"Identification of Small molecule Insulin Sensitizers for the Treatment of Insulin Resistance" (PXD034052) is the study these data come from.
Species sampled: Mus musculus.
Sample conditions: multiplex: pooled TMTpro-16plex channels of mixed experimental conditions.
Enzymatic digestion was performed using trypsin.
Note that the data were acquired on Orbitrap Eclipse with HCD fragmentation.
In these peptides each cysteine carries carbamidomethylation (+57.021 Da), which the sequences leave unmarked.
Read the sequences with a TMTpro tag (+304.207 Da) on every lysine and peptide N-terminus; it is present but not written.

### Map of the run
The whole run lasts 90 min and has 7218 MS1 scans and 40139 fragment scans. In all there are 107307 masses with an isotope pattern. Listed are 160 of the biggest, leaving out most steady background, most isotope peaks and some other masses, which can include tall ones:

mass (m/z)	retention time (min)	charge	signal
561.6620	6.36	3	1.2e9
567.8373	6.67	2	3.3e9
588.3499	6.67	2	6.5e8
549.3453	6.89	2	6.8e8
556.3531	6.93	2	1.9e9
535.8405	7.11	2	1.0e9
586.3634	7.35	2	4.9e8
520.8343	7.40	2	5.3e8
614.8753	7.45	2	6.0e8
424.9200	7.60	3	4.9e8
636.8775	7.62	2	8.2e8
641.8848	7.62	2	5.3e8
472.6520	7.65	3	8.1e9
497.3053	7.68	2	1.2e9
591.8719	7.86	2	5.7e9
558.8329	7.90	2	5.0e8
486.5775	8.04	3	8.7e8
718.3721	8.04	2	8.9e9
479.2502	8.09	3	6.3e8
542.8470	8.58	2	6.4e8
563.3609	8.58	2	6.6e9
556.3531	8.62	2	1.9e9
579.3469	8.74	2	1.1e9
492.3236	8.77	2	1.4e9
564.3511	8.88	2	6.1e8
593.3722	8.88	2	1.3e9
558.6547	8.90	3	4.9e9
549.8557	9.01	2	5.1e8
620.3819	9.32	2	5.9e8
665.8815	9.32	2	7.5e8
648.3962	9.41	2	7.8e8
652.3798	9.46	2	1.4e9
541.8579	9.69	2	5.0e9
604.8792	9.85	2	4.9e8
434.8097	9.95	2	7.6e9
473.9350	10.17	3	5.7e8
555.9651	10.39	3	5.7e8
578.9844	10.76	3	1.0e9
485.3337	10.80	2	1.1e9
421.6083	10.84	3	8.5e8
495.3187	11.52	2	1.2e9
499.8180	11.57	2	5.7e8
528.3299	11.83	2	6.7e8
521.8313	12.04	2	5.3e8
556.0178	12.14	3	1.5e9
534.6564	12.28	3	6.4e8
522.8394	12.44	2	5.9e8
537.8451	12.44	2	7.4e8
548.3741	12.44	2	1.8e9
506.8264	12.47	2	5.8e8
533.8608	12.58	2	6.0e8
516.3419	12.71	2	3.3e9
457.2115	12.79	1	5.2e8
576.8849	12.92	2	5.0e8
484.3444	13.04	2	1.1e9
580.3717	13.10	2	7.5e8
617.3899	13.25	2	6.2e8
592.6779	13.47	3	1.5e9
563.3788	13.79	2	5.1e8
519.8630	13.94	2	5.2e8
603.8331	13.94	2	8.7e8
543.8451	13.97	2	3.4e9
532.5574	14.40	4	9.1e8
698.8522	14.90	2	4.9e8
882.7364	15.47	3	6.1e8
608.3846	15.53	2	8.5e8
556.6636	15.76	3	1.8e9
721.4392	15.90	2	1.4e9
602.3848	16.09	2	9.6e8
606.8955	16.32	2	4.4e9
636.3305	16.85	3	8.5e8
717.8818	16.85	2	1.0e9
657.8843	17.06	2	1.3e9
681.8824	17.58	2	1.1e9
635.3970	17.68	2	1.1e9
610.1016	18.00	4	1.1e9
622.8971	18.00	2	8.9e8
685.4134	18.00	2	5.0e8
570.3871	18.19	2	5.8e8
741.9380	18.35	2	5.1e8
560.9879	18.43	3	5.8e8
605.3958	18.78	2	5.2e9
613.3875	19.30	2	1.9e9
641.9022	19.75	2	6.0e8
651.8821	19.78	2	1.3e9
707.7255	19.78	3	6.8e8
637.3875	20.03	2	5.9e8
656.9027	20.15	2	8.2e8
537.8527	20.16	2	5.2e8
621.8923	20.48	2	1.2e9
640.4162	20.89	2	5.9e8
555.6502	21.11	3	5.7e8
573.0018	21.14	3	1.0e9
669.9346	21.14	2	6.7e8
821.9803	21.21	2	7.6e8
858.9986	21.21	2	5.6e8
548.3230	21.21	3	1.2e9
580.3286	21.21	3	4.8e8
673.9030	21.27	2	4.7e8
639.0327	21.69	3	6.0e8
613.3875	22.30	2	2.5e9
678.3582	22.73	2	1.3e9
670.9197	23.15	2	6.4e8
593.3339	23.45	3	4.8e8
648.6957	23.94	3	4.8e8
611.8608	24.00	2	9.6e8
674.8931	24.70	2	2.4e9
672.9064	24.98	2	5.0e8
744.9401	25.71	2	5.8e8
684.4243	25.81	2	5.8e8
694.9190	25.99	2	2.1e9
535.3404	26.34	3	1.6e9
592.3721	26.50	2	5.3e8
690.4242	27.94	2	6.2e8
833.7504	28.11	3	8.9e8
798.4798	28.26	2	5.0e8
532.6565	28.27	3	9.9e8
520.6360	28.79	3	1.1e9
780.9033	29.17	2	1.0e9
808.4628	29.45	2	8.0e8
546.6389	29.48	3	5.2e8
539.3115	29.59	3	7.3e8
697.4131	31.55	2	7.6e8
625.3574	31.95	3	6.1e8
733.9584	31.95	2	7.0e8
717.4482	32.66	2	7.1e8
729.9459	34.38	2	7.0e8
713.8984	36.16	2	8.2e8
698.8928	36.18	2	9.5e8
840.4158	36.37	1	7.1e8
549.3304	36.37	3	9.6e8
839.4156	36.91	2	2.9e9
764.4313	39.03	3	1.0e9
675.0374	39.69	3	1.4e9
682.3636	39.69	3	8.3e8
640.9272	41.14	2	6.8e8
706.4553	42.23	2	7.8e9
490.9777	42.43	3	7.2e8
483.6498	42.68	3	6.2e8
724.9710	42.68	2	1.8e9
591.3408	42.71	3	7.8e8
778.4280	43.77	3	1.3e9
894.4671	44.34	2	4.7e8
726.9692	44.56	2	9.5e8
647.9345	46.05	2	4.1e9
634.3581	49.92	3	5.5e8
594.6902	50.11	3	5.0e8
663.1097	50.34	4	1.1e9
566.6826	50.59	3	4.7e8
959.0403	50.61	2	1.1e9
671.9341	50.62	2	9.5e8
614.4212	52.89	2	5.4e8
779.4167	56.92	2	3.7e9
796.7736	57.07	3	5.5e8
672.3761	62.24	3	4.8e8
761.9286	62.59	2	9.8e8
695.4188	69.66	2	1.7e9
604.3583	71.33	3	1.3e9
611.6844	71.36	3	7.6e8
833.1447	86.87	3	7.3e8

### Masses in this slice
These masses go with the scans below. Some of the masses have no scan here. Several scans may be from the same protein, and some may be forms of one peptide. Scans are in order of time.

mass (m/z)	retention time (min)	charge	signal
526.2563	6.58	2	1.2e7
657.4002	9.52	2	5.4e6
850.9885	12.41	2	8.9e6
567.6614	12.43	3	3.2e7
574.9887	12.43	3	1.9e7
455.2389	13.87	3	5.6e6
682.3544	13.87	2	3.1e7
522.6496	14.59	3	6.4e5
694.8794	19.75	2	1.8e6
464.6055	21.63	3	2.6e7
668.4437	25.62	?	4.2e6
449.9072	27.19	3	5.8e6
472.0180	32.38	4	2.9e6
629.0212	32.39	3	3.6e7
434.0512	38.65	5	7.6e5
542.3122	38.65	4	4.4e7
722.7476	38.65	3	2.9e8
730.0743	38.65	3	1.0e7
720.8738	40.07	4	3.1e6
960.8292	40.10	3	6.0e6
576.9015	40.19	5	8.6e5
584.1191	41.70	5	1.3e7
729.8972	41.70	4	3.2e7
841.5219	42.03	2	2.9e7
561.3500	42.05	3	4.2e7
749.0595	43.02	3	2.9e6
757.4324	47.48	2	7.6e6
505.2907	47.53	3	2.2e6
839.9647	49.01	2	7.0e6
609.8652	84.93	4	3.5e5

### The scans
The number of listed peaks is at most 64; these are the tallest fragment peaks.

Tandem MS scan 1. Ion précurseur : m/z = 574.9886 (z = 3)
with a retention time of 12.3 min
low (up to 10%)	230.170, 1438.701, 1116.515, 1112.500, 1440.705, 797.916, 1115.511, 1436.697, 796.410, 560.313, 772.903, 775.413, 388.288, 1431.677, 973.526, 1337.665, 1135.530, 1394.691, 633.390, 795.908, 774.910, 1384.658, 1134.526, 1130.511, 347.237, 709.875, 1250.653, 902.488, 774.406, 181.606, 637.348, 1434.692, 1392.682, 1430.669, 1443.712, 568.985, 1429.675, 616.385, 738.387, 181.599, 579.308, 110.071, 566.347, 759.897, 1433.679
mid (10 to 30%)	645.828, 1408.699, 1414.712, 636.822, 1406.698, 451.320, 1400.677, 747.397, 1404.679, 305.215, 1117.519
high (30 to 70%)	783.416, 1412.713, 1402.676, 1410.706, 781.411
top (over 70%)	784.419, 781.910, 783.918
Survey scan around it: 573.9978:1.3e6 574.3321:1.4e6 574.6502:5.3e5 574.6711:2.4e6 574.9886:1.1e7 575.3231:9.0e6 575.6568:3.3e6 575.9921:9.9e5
Interpretation: unknown

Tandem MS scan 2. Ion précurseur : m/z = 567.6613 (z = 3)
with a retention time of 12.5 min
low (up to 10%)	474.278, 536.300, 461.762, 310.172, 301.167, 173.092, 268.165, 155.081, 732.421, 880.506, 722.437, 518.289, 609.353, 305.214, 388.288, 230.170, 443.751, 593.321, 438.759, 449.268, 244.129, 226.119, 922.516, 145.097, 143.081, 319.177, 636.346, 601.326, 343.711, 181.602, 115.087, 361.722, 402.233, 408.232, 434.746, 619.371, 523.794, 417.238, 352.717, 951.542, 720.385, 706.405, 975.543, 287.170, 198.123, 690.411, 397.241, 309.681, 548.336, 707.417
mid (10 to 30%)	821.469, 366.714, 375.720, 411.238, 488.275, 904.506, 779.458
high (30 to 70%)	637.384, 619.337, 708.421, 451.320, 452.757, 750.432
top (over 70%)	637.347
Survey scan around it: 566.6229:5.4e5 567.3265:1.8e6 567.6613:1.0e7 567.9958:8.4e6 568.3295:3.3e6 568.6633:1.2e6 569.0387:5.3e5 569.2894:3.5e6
Interpretation: GSSTIATAAADK (0.99)
Fragment annotation:
internal AA-CO	115.087
internal AA	143.081
internal AT-CO	145.097
internal AT-H2O	155.081
internal AT	173.092
internal ATA-H2O	226.119
internal ATA	244.129
intact tag	305.214
b2	449.268
y1	451.320
b3-H2O	518.289
b3	536.300
y2-H2O	548.336
a4	609.353
b4-H2O	619.337
y3-H2O	619.371
b4	637.347
y3	637.384
y4-H2O	690.411
y4	708.421
a5	722.437
b5-H2O	732.421
b5	750.432
y5	779.458
b6	821.469
y6	880.506
b7-H2O	904.506
b7	922.516
y7	951.542
b8-H2O	975.543

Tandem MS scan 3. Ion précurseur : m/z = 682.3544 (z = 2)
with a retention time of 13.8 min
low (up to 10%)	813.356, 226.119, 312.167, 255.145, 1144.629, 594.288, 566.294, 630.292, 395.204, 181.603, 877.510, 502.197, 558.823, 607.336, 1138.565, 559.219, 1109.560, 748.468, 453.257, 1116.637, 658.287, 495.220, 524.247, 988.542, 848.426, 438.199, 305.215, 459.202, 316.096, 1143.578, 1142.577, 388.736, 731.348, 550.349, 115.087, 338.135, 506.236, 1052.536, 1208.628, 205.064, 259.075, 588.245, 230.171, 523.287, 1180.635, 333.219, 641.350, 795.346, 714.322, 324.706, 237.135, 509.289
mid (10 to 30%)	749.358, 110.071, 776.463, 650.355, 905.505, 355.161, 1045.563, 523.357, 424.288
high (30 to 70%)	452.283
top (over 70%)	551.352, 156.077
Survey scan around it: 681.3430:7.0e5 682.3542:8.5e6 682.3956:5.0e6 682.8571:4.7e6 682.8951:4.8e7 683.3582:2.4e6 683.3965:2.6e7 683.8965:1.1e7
Interpretation: FVPQEM(+15.99)GVH (0.99)
Fragment annotation:
imm. H	110.071
y1	156.077
internal M(+15.99)G	205.064
internal PQ	226.119
y2-H2O	237.135
y2	255.145
intact tag	305.215
y3	312.167
internal PQE	355.161
y4-CH4SO	395.204
a1	424.288
b1	452.283
y4	459.202
internal PQEM(+15.99)	502.197
a2	523.357
y5-CH4SO	524.247
b2	551.352
internal PQEM(+15.99)G	559.219
y5	588.245
parent-CH4SO(2+)	650.355
internal PQEM(+15.99)GV	658.287
a4	748.468
y7-CH4SO	749.358
b4	776.463
y7-H2O	795.346
y7	813.356
y8-CH4SO	848.426
a5	877.510
b5	905.505
b6-CH4SO	988.542
b7-CH4SO	1045.563
b6	1052.536
b7	1109.560
b8-CH4SO	1144.629
a8	1180.635
b8	1208.628

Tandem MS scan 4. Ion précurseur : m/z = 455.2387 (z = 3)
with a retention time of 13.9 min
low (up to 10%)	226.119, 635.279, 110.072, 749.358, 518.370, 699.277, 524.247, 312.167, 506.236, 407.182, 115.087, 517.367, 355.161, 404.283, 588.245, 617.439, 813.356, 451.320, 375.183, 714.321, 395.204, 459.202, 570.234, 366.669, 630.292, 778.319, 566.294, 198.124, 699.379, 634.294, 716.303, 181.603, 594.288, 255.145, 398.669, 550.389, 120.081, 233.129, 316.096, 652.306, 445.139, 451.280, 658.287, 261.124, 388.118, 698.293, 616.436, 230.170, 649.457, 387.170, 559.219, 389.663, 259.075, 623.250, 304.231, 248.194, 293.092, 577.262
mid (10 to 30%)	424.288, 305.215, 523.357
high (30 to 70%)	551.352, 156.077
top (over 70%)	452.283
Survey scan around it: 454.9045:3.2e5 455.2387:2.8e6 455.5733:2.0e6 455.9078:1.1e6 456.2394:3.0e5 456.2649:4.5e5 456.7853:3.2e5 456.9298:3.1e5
Same neutral mass as scan 3, in a different charge state and at about the same time. Recurring here: scan 3's b1, b2, y1, y2, y3, y4, y5 and y7.
Interpretation: FVPQEM(+15.99)GVH (0.99)
Fragment annotation:
imm. H	110.072
imm. F	120.081
y1	156.077
internal PQ-CO	198.124
internal PQ	226.119
y2	255.145
intact tag	305.215
y3	312.167
internal PQE	355.161
y7-CH4SO(2+)	375.183
y4-CH4SO	395.204
y7-NH3(2+)	398.669
y7(2+)	407.182
a1	424.288
b1	452.283
y4	459.202
a2	523.357
y5-CH4SO	524.247
b2	551.352
internal PQEM(+15.99)G	559.219
y5-H2O	570.234
y5	588.245
y6-CH4SO	652.306
internal PQEM(+15.99)GV	658.287
y6-H2O	698.293
y6-NH3	699.277
y6	716.303
y7-CH4SO	749.358
y7	813.356

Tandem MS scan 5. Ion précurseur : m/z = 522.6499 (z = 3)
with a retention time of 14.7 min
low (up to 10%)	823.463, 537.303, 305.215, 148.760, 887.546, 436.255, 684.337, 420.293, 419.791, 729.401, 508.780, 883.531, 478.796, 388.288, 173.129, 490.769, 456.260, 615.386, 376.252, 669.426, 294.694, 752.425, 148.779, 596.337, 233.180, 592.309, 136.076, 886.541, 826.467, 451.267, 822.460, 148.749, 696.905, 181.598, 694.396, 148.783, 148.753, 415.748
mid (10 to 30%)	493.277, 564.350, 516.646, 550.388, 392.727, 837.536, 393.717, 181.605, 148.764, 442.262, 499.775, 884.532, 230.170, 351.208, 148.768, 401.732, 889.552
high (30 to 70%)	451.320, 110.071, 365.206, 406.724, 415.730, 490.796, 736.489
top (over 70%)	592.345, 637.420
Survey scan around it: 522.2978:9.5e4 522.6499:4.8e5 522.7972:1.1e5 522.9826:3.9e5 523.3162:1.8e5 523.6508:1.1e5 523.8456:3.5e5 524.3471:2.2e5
Interpretation: MGVHTVSVK (0.99)
Fragment annotation:
imm. H	110.071
intact tag	305.215
b4(2+)	365.206
b5-H2O(2+)	406.724
b5(2+)	415.730
b1	436.255
y1	451.320
b6-H2O(2+)	456.260
y6-H2O(2+)	478.796
b2	493.277
b7-H2O(2+)	499.775
b7(2+)	508.780
parent-H2O(3+)	516.646
y2	550.388
a3	564.350
b3	592.345
y3	637.420
b4	729.401
y4	736.489
y5	837.536

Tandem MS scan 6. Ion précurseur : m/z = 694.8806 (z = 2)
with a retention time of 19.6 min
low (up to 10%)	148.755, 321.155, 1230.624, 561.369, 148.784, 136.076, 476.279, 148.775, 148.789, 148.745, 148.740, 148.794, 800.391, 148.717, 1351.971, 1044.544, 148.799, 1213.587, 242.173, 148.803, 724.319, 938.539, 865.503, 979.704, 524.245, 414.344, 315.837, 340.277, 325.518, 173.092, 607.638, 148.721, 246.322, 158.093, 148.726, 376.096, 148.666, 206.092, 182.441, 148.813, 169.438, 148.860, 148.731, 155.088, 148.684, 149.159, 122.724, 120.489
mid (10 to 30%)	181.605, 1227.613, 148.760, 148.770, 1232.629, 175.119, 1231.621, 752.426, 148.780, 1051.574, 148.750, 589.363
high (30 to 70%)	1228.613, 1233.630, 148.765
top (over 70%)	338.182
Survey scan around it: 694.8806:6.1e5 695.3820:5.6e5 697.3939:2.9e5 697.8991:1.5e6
Interpretation: GNIYLADYR (0.98)
Fragment annotation:
imm. Y	136.076
y1-NH3	158.093
y1	175.119
y2-NH3	321.155
y2	338.182
b2	476.279
y4	524.245
a3	561.369
b3	589.363
b4	752.426
y6	800.391
b5	865.503
b7	1051.574

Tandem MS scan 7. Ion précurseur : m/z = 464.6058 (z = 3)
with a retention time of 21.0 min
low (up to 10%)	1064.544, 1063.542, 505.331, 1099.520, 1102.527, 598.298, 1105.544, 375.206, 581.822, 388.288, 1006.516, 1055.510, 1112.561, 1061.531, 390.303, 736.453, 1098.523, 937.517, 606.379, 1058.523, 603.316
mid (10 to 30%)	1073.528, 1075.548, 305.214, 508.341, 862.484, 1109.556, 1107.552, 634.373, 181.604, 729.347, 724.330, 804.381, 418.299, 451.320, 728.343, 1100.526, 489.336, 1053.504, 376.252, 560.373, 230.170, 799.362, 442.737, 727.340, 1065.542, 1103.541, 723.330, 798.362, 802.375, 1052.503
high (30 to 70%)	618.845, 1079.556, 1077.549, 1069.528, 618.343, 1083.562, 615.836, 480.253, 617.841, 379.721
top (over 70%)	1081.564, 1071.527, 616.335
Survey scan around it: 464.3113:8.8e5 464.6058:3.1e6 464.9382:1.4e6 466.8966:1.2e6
Interpretation: SLEIDGK with a sodium ion in place of a proton (+21.982 Da) (unlocalised) (0.35)
Fragment annotation:
intact tag	305.214
y4(2+)	379.721
y1	451.320
b2	505.331
y2	508.341
a3	606.379
b3	634.373

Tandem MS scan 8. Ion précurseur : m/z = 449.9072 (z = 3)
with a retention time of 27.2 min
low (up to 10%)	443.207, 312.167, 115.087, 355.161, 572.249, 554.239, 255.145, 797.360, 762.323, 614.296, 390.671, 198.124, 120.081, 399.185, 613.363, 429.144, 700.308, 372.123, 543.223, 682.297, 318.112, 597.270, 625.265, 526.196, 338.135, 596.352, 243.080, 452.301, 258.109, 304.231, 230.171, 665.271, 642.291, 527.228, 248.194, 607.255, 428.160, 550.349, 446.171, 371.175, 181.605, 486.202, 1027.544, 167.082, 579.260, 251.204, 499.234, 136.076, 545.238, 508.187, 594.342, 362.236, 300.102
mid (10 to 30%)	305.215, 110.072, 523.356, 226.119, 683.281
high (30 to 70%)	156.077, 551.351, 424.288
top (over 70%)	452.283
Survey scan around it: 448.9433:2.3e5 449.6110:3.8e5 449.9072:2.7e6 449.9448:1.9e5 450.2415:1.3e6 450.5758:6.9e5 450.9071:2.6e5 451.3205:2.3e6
Relative to scan 3, this peptide measures about 15.99 Da lighter. Recurring here: scan 3's b1, b2, y1, y2 and y3. Shifted by that mass: scan 3's y4 to 443.207, y5 to 572.249, y7 to 797.360.
Interpretation: FVPQEMGVH (0.99)
Fragment annotation:
imm. H	110.072
imm. F	120.081
y1	156.077
internal PQ-CO	198.124
internal PQ	226.119
y2	255.145
internal QE	258.109
internal EMG-H2O	300.102
intact tag	305.215
y3	312.167
internal EMG	318.112
internal PQE	355.161
y7-NH3(2+)	390.671
y7(2+)	399.185
a1	424.288
y4	443.207
internal QEMG	446.171
b1	452.283
internal PQEM	486.202
a2	523.356
internal PQEMG	543.223
b2	551.351
y5-H2O	554.239
y5	572.249
internal PQEMGV	642.291
y6-H2O	682.297
y6-NH3	683.281
y6	700.308
y7	797.360

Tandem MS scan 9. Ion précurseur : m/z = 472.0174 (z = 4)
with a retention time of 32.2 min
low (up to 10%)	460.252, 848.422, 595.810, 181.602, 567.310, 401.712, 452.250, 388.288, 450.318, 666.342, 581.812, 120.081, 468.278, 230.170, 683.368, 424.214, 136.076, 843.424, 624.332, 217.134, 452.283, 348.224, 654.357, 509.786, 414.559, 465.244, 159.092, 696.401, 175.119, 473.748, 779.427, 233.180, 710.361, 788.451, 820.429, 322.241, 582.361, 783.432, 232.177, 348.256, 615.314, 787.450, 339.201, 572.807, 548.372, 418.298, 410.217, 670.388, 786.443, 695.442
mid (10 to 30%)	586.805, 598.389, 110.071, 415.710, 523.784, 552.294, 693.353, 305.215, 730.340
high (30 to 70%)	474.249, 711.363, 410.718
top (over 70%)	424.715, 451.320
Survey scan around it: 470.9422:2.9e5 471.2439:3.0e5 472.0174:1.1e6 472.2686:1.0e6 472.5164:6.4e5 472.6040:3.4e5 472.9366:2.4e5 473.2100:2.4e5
Interpretation: FN(+0.98)GSHVVGSPFK (0.99)
Fragment annotation:
imm. H	110.071
imm. F	120.081
intact tag	305.215
y3(2+)	348.224
b5-H2O(2+)	415.710
b5(2+)	424.715
y1	451.320
b1	452.283
b6-H2O(2+)	465.244
b6(2+)	474.249
b7(2+)	523.784
b8(2+)	552.294
b2	567.310
b9-H2O(2+)	586.805
b9(2+)	595.810
y2	598.389
b3	624.332
a4	683.368
b4-H2O	693.353
y3	695.442
b4	711.363
a5	820.429
b5	848.422

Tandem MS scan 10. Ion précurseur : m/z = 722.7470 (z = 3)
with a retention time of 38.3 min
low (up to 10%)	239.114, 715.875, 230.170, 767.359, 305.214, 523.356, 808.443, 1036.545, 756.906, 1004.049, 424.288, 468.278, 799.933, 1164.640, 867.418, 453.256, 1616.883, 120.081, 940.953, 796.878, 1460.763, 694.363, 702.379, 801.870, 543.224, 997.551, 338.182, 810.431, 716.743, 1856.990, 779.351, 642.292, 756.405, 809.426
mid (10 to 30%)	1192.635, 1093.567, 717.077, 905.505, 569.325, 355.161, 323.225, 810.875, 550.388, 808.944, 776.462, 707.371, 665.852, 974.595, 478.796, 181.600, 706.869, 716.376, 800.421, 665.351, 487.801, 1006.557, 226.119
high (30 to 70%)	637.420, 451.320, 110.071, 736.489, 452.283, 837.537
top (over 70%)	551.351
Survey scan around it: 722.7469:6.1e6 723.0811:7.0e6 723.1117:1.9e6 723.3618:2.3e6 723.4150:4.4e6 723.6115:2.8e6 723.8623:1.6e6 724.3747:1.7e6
Compared with scan 5, this peptide measures about 600.29 Da heavier. Shared peaks include that scan's y1, y2, y3, y4 and y5. Moved by the same mass, divided by the ion's charge: scan 5's b1 to 1036.545 (b6 here), b2 to 1093.567 (b7 here), b3 to 1192.635 (b8 here), b4(2+) to 665.351 (b9(2+) here), b5(2+) to 715.875 (b10(2+) here).
Interpretation: FVPQEMGVHTVSVK (0.99)
Fragment annotation:
imm. H	110.071
imm. F	120.081
internal PQ	226.119
internal HT	239.114
intact tag	305.214
internal VHT	338.182
internal PQE	355.161
a1	424.288
y1	451.320
b1	452.283
y6-H2O(2+)	478.796
y6(2+)	487.801
a2	523.356
internal PQEMG	543.224
y2	550.388
b2	551.351
y3	637.420
internal PQEMGV	642.292
b9(2+)	665.351
b9(2+) iso1	665.852
b10-H2O(2+)	706.869
b10-H2O(2+) iso1	707.371
b10(2+)	715.875
b10(2+) iso1	716.376
parent-H2O(3+)	716.743
parent-NH3(3+)	717.077
y4	736.489
b11-H2O(2+)	756.405
b4	776.462
y12(2+)	808.443
y12(2+) iso1	808.944
y5	837.537
b5	905.505
y6	974.595
b6	1036.545
b7	1093.567
a8	1164.640
b8	1192.635

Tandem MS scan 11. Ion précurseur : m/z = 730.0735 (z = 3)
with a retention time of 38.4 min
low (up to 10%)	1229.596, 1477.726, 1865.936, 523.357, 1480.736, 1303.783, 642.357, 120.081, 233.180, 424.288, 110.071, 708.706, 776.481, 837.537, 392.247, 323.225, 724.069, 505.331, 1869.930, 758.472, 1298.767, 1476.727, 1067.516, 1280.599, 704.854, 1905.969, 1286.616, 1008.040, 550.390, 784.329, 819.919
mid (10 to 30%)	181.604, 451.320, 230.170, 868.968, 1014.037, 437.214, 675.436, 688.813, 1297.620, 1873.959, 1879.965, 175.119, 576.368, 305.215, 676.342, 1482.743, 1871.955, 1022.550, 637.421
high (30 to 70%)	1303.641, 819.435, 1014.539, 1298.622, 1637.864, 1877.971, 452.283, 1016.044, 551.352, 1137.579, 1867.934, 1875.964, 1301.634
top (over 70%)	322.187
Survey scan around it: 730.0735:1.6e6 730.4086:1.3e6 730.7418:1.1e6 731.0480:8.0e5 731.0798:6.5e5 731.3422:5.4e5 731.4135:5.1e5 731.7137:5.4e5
Interpretation: FVPQEMGVHTVSVK with a sodium ion in place of a proton (+21.982 Da) (unlocalised) (0.40)
Fragment annotation:
imm. H	110.071
imm. F	120.081
intact tag	305.215
a1	424.288
y1	451.320
b1	452.283
a2	523.357
y2	550.390
b2	551.352
y3	637.421
b9(2+)	676.342
parent-H2O(3+)	724.069
y12(2+)	819.435
b12(2+)	819.919
y5	837.537
y13(2+)	868.968
y12	1637.864

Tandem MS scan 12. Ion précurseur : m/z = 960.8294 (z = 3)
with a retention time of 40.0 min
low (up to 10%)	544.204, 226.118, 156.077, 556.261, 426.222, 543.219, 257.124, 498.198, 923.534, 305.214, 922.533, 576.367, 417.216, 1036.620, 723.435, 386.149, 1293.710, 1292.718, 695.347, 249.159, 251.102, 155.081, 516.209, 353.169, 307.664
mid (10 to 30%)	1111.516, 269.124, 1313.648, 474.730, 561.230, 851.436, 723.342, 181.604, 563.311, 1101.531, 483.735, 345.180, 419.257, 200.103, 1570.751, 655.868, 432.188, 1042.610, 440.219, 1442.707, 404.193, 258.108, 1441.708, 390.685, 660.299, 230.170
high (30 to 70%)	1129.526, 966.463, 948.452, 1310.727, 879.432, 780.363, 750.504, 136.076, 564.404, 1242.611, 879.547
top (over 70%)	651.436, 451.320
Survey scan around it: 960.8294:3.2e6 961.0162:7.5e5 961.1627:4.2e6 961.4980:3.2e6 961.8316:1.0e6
Interpretation: NGSCGVSYIAQEPGNYEVSIK (0.99)
Fragment annotation:
imm. Y	136.076
internal PG	155.081
internal AQ	200.103
internal SY	251.102
internal QE	258.108
internal PGN	269.124
intact tag	305.214
b1	419.257
internal PGNY	432.188
y1	451.320
internal PGNYE	561.230
b3	563.311
y2	564.404
y3	651.436
y9(2+)	655.868
internal PGNYEV	660.299
a4	695.347
b4	723.342
y4	750.504
b5	780.363
a6	851.436
b6	879.432
y5	879.547
b7-H2O	948.452
b7	966.463
y6	1042.610
a8	1101.531
b8-H2O	1111.516
b8	1129.526
b9	1242.611
y9-H2O	1292.718
y9-NH3	1293.710
y9	1310.727
b10	1313.648
b11	1441.708
b11 iso1	1442.707
b12	1570.751

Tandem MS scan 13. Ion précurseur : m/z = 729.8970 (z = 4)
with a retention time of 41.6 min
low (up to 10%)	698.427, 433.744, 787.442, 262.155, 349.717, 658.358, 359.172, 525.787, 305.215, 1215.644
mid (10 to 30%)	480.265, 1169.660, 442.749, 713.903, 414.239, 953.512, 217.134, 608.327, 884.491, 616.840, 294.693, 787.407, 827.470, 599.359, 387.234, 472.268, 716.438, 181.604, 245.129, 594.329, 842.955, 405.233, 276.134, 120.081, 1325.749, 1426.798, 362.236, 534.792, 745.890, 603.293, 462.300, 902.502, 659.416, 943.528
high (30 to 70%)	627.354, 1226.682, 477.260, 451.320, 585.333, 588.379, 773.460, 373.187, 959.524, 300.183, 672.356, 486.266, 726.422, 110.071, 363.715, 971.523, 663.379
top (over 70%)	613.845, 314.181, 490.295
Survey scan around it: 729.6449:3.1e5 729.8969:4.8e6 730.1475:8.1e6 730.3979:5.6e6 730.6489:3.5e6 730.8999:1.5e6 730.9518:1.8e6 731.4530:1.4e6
Interpretation: GQHVTGSPFQFTVGPLGEGGAHK (0.99)
Fragment annotation:
imm. H	110.071
imm. F	120.081
internal PF-CO	217.134
internal PF	245.129
internal FQ	276.134
y2(2+)	294.693
intact tag	305.215
b3(2+)	314.181
b1	362.236
b4(2+)	363.715
internal PFQ	373.187
y5(2+)	387.234
b5-H2O(2+)	405.233
b5(2+)	414.239
b6-H2O(2+)	433.744
b6(2+)	442.749
y1	451.320
a2	462.300
b7-H2O(2+)	477.260
y7(2+)	480.265
b7(2+)	486.266
b2	490.295
b8-H2O(2+)	525.787
b8(2+)	534.792
y9(2+)	585.333
y2	588.379
a3	599.359
b9(2+)	608.327
y10(2+)	613.845
b3	627.354
y3	659.416
y11(2+)	663.379
b10(2+)	672.356
y4-H2O	698.427
y12(2+)	713.903
y4	716.438
b4	726.422
b11(2+)	745.890
y5	773.460
b12-H2O(2+)	787.407
y13(2+)	787.442
b5	827.470
y14-NH3(2+)	842.955
b6	884.491
y6	902.502
a7	943.528
b7-H2O	953.512
y7	959.524
b7	971.523
y9	1169.660
b9	1215.644
y10	1226.682
y11	1325.749
y12	1426.798

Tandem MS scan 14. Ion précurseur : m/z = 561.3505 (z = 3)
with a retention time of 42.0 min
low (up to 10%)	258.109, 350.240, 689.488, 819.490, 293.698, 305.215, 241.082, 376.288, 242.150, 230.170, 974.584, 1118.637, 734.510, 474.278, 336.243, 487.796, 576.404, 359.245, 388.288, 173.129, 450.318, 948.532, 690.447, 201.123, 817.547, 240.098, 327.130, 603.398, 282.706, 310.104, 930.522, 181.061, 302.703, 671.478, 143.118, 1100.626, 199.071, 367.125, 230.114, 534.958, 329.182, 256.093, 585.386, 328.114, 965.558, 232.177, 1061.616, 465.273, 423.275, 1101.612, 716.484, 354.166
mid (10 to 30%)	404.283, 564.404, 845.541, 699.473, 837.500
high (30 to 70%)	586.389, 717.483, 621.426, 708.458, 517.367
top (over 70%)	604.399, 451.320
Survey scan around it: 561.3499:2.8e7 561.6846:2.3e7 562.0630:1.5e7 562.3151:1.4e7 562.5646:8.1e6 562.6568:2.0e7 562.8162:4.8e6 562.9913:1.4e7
Interpretation: VLSLQESGLK (0.99)
Fragment annotation:
internal LS-CO	173.129
internal LS	201.123
internal QE-CO	230.114
internal QE-H2O	240.098
internal LQ	242.150
internal QE	258.109
y2(2+)	282.706
y3-NH3(2+)	302.703
intact tag	305.215
internal SLQ	329.182
a1	376.288
b1	404.283
y1	451.320
y6-H2O(2+)	474.278
b2	517.367
y2	564.404
a3	576.404
b3-H2O	586.389
b3	604.399
y3	621.426
a4	689.488
y4-H2O	690.447
b4-H2O	699.473
y4	708.458
b4	717.483
a5	817.547
y5-H2O	819.490
y5	837.500
b5	845.541
y6-NH3	948.532
y6	965.558
b6	974.584
b7	1061.616
b8-H2O	1100.626
b8-NH3	1101.612
b8	1118.637

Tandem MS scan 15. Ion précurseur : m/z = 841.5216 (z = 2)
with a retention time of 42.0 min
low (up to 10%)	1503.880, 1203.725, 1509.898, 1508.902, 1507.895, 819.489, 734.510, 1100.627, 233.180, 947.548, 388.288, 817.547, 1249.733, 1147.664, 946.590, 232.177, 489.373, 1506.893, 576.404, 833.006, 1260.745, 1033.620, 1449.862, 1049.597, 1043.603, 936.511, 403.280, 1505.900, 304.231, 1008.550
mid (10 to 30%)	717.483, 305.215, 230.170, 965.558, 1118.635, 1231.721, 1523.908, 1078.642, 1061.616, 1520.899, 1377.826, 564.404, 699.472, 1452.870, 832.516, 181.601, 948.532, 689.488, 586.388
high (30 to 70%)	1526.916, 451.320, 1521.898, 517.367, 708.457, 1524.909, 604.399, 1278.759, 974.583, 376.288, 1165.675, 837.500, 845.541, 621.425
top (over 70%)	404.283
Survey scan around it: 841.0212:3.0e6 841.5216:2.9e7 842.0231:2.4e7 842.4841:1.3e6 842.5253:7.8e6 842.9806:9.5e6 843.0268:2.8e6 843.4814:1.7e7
The same neutral mass as scan 14, at another charge and at about the same time. Recurring here: scan 14's b7, b8, y1, y2, y3, y4, y5 and y6.
Interpretation: VLSLQESGLK (0.99)
Fragment annotation:
intact tag	305.215
a1	376.288
b1	404.283
y1	451.320
a2	489.373
b2	517.367
y2	564.404
a3	576.404
b3-H2O	586.388
b3	604.399
y3	621.425
a4	689.488
b4-H2O	699.472
y4	708.457
b4	717.483
a5	817.547
y5-H2O	819.489
parent-H2O(2+)	832.516
parent-NH3(2+)	833.006
y5	837.500
b5	845.541
a6	946.590
y6-H2O	947.548
y6-NH3	948.532
y6	965.558
b6	974.583
a7	1033.620
b7-H2O	1043.603
b7	1061.616
y7	1078.642
b8-H2O	1100.627
b8	1118.635
y8-H2O	1147.664
y8	1165.675
a9	1203.725
b9	1231.721
y9-H2O	1260.745
y9	1278.759

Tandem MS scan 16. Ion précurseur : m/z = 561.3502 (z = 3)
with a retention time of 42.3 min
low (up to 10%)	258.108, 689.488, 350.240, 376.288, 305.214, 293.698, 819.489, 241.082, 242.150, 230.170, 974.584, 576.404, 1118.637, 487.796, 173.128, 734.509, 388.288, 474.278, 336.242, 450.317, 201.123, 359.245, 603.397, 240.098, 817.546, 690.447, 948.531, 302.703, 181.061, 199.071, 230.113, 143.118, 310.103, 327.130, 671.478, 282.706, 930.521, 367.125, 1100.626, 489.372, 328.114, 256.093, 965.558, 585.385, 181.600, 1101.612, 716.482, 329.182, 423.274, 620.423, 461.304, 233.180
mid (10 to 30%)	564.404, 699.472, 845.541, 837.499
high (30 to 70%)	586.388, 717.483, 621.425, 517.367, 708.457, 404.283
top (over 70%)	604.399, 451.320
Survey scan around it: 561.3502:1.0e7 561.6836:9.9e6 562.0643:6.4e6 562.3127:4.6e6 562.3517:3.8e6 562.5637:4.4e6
The same neutral mass as scan 15, at another charge and at about the same time. Recurring here: scan 15's b6, b8, y1, y2, y3, y4, y5 and y6.
Interpretation: VLSLQESGLK (0.99)
Fragment annotation:
internal LS-CO	173.128
internal LS	201.123
internal QE-CO	230.113
internal QE-H2O	240.098
internal LQ	242.150
internal QE	258.108
y2(2+)	282.706
y3-NH3(2+)	302.703
intact tag	305.214
internal SLQ	329.182
a1	376.288
b1	404.283
y1	451.320
y6-H2O(2+)	474.278
a2	489.372
b2	517.367
y2	564.404
a3	576.404
b3-H2O	586.388
b3	604.399
y3	621.425
a4	689.488
y4-H2O	690.447
b4-H2O	699.472
y4	708.457
b4	717.483
a5	817.546
y5-H2O	819.489
y5	837.499
b5	845.541
y6-NH3	948.531
y6	965.558
b6	974.584
b8-H2O	1100.626
b8-NH3	1101.612
b8	1118.637

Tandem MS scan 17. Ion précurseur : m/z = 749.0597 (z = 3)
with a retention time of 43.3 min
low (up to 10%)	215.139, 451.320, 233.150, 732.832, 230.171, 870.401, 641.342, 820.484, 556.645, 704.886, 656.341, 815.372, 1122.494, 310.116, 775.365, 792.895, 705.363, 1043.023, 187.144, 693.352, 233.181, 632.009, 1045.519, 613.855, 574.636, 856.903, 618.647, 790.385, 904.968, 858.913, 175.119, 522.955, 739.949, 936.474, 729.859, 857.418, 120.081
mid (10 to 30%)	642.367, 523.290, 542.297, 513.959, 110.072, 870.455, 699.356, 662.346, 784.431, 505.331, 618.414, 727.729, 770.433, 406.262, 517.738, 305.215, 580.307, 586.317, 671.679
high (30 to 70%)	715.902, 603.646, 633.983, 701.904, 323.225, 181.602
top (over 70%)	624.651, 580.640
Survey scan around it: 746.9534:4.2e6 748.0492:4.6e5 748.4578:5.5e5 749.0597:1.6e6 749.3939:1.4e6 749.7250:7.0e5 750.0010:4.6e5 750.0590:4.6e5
Interpretation: unknown

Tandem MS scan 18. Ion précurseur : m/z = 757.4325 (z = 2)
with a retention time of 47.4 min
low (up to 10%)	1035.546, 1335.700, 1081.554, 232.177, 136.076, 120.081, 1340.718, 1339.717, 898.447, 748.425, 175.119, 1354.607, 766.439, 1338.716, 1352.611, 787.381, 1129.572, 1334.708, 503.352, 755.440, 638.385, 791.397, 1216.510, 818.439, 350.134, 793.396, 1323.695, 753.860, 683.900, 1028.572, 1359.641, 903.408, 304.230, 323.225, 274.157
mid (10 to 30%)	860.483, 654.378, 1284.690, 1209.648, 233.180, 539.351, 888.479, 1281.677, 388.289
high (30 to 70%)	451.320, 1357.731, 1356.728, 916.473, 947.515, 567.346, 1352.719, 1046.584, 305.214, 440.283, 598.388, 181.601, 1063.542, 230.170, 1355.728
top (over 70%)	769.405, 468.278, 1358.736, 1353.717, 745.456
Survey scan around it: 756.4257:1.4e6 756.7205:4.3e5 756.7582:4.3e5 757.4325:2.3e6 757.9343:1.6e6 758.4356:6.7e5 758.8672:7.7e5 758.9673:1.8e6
Interpretation: YVSDFFK (0.99)
Fragment annotation:
imm. F	120.081
imm. Y	136.076
intact tag	305.214
internal SDF	350.134
a1	440.283
y1	451.320
b1	468.278
a2	539.351
b2	567.346
y2	598.388
b3	654.378
y3	745.456
parent-H2O(2+)	748.425
b4	769.405
y4	860.483
a5	888.479
b5	916.473
y5	947.515
y6-H2O	1028.572
a6	1035.546
y6	1046.584
b6	1063.542

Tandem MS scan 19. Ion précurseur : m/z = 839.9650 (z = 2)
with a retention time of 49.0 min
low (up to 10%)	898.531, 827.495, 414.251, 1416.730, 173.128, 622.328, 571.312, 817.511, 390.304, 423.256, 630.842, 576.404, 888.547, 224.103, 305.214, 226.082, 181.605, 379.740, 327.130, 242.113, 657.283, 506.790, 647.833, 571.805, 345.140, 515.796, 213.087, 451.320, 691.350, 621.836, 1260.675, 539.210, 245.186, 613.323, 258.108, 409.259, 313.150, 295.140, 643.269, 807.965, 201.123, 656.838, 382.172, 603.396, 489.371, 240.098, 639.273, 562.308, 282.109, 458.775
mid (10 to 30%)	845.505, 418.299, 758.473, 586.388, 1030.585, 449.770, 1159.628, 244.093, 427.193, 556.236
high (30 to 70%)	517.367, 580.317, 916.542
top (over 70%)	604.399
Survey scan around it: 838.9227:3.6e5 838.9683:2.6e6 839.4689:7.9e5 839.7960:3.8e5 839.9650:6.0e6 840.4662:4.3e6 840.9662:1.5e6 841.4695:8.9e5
Interpretation: LVSPGSANETSSIL (0.99)
Fragment annotation:
internal SI-CO	173.128
internal SI	201.123
internal SPG-H2O	224.103
internal NE-H2O	226.082
internal SPG	242.113
internal NE	244.093
y2	245.186
intact tag	305.214
internal PGSA	313.150
internal NET-H2O	327.130
internal NET	345.140
a1	390.304
b1	418.299
internal PGSAN	427.193
a2	489.371
b2	517.367
internal PGSANE	556.236
a3	576.404
b3-H2O	586.388
b3	604.399
b5	758.473
a6	817.511
b6-H2O	827.495
b6	845.505
a7	888.547
b7-H2O	898.531
b7	916.542
b8	1030.585
b9	1159.628
b10	1260.675
b12-H2O	1416.730

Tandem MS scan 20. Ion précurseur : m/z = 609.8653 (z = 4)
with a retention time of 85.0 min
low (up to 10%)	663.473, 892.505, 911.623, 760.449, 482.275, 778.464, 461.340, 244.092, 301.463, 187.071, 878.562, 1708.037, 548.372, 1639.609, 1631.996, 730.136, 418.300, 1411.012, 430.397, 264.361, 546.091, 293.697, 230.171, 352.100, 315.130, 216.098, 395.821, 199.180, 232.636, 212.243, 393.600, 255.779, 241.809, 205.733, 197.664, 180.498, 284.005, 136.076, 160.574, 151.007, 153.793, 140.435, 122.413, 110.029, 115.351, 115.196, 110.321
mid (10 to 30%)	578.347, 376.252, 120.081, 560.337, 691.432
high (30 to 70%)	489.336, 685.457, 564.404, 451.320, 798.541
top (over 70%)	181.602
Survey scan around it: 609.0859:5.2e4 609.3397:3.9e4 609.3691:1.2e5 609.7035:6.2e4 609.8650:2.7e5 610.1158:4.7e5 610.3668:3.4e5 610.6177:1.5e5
Interpretation: ALPVLIEQGEGFSQVLK (0.99)
Fragment annotation:
imm. F	120.081
internal GE	187.071
internal SQ	216.098
internal GEG	244.092
internal EQG	315.130
b1	376.252
y1	451.320
a2	461.340
b2	489.336
y2	564.404
y3	663.473
b4	685.457
b5	798.541
y5	878.562
b6	911.623

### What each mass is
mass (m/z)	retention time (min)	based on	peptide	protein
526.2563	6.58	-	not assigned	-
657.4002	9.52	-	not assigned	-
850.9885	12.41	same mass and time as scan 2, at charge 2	GSSTIATAAADK	Cse1l
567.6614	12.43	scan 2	GSSTIATAAADK	Cse1l
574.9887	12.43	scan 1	not assigned	-
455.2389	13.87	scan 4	FVPQEM(+15.99)GVH	Flnb
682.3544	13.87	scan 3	FVPQEM(+15.99)GVH	Flnb
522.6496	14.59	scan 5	MGVHTVSVK	Flnb
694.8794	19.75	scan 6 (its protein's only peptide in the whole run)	GNIYLADYR	Alox12b (rests on one peptide)
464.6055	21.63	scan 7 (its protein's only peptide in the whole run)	SLEIDGK, carrying a sodium ion in place of a proton (+21.982 Da) at an undetermined site (only a guess)	Rab19, if the peptide is right (rests on one peptide)
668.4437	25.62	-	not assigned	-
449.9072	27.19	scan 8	FVPQEMGVH	Flnb
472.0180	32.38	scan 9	FN(+0.98)GSHVVGSPFK	Flnb
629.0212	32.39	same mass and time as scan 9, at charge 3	FN(+0.98)GSHVVGSPFK	Flnb
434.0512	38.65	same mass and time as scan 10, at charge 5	FVPQEMGVHTVSVK	Flnb
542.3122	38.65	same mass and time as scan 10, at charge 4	FVPQEMGVHTVSVK	Flnb
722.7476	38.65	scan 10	FVPQEMGVHTVSVK	Flnb
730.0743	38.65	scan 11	FVPQEMGVHTVSVK with a sodium ion in place of a proton (+21.982 Da) (unlocalised) (only a guess)	Flnb, if the peptide is right
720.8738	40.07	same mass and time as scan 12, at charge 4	NGSCGVSYIAQEPGNYEVSIK	Flnb
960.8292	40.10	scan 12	NGSCGVSYIAQEPGNYEVSIK	Flnb
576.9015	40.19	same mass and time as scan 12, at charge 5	NGSCGVSYIAQEPGNYEVSIK	Flnb
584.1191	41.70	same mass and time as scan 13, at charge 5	GQHVTGSPFQFTVGPLGEGGAHK	Flnb
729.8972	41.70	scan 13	GQHVTGSPFQFTVGPLGEGGAHK	Flnb
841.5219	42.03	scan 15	VLSLQESGLK	Flnb
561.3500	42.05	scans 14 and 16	VLSLQESGLK	Flnb
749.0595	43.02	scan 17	not assigned	-
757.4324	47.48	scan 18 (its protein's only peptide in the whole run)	YVSDFFK	Plpp1 (or a close relative) (rests on one peptide)
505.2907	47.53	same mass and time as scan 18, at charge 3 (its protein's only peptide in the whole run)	YVSDFFK	Plpp1 (or a close relative) (rests on one peptide)
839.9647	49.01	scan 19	LVSPGSANETSSIL	Flnb
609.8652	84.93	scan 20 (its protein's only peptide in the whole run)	ALPVLIEQGEGFSQVLK	Nsl1 (rests on one peptide)

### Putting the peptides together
- Scans 3, 4, 5, 8, 9, 10, 12, 13, 14, 15, 16 and 19: 8 peptides of Filamin-B (Flnb, Q80X90). These scans cover residues 2157-2170, 2173-2195, 2245-2265, 2292-2301, 2361-2372 and 2476-2489 of its 2602 residues. Scan 11 may belong here too.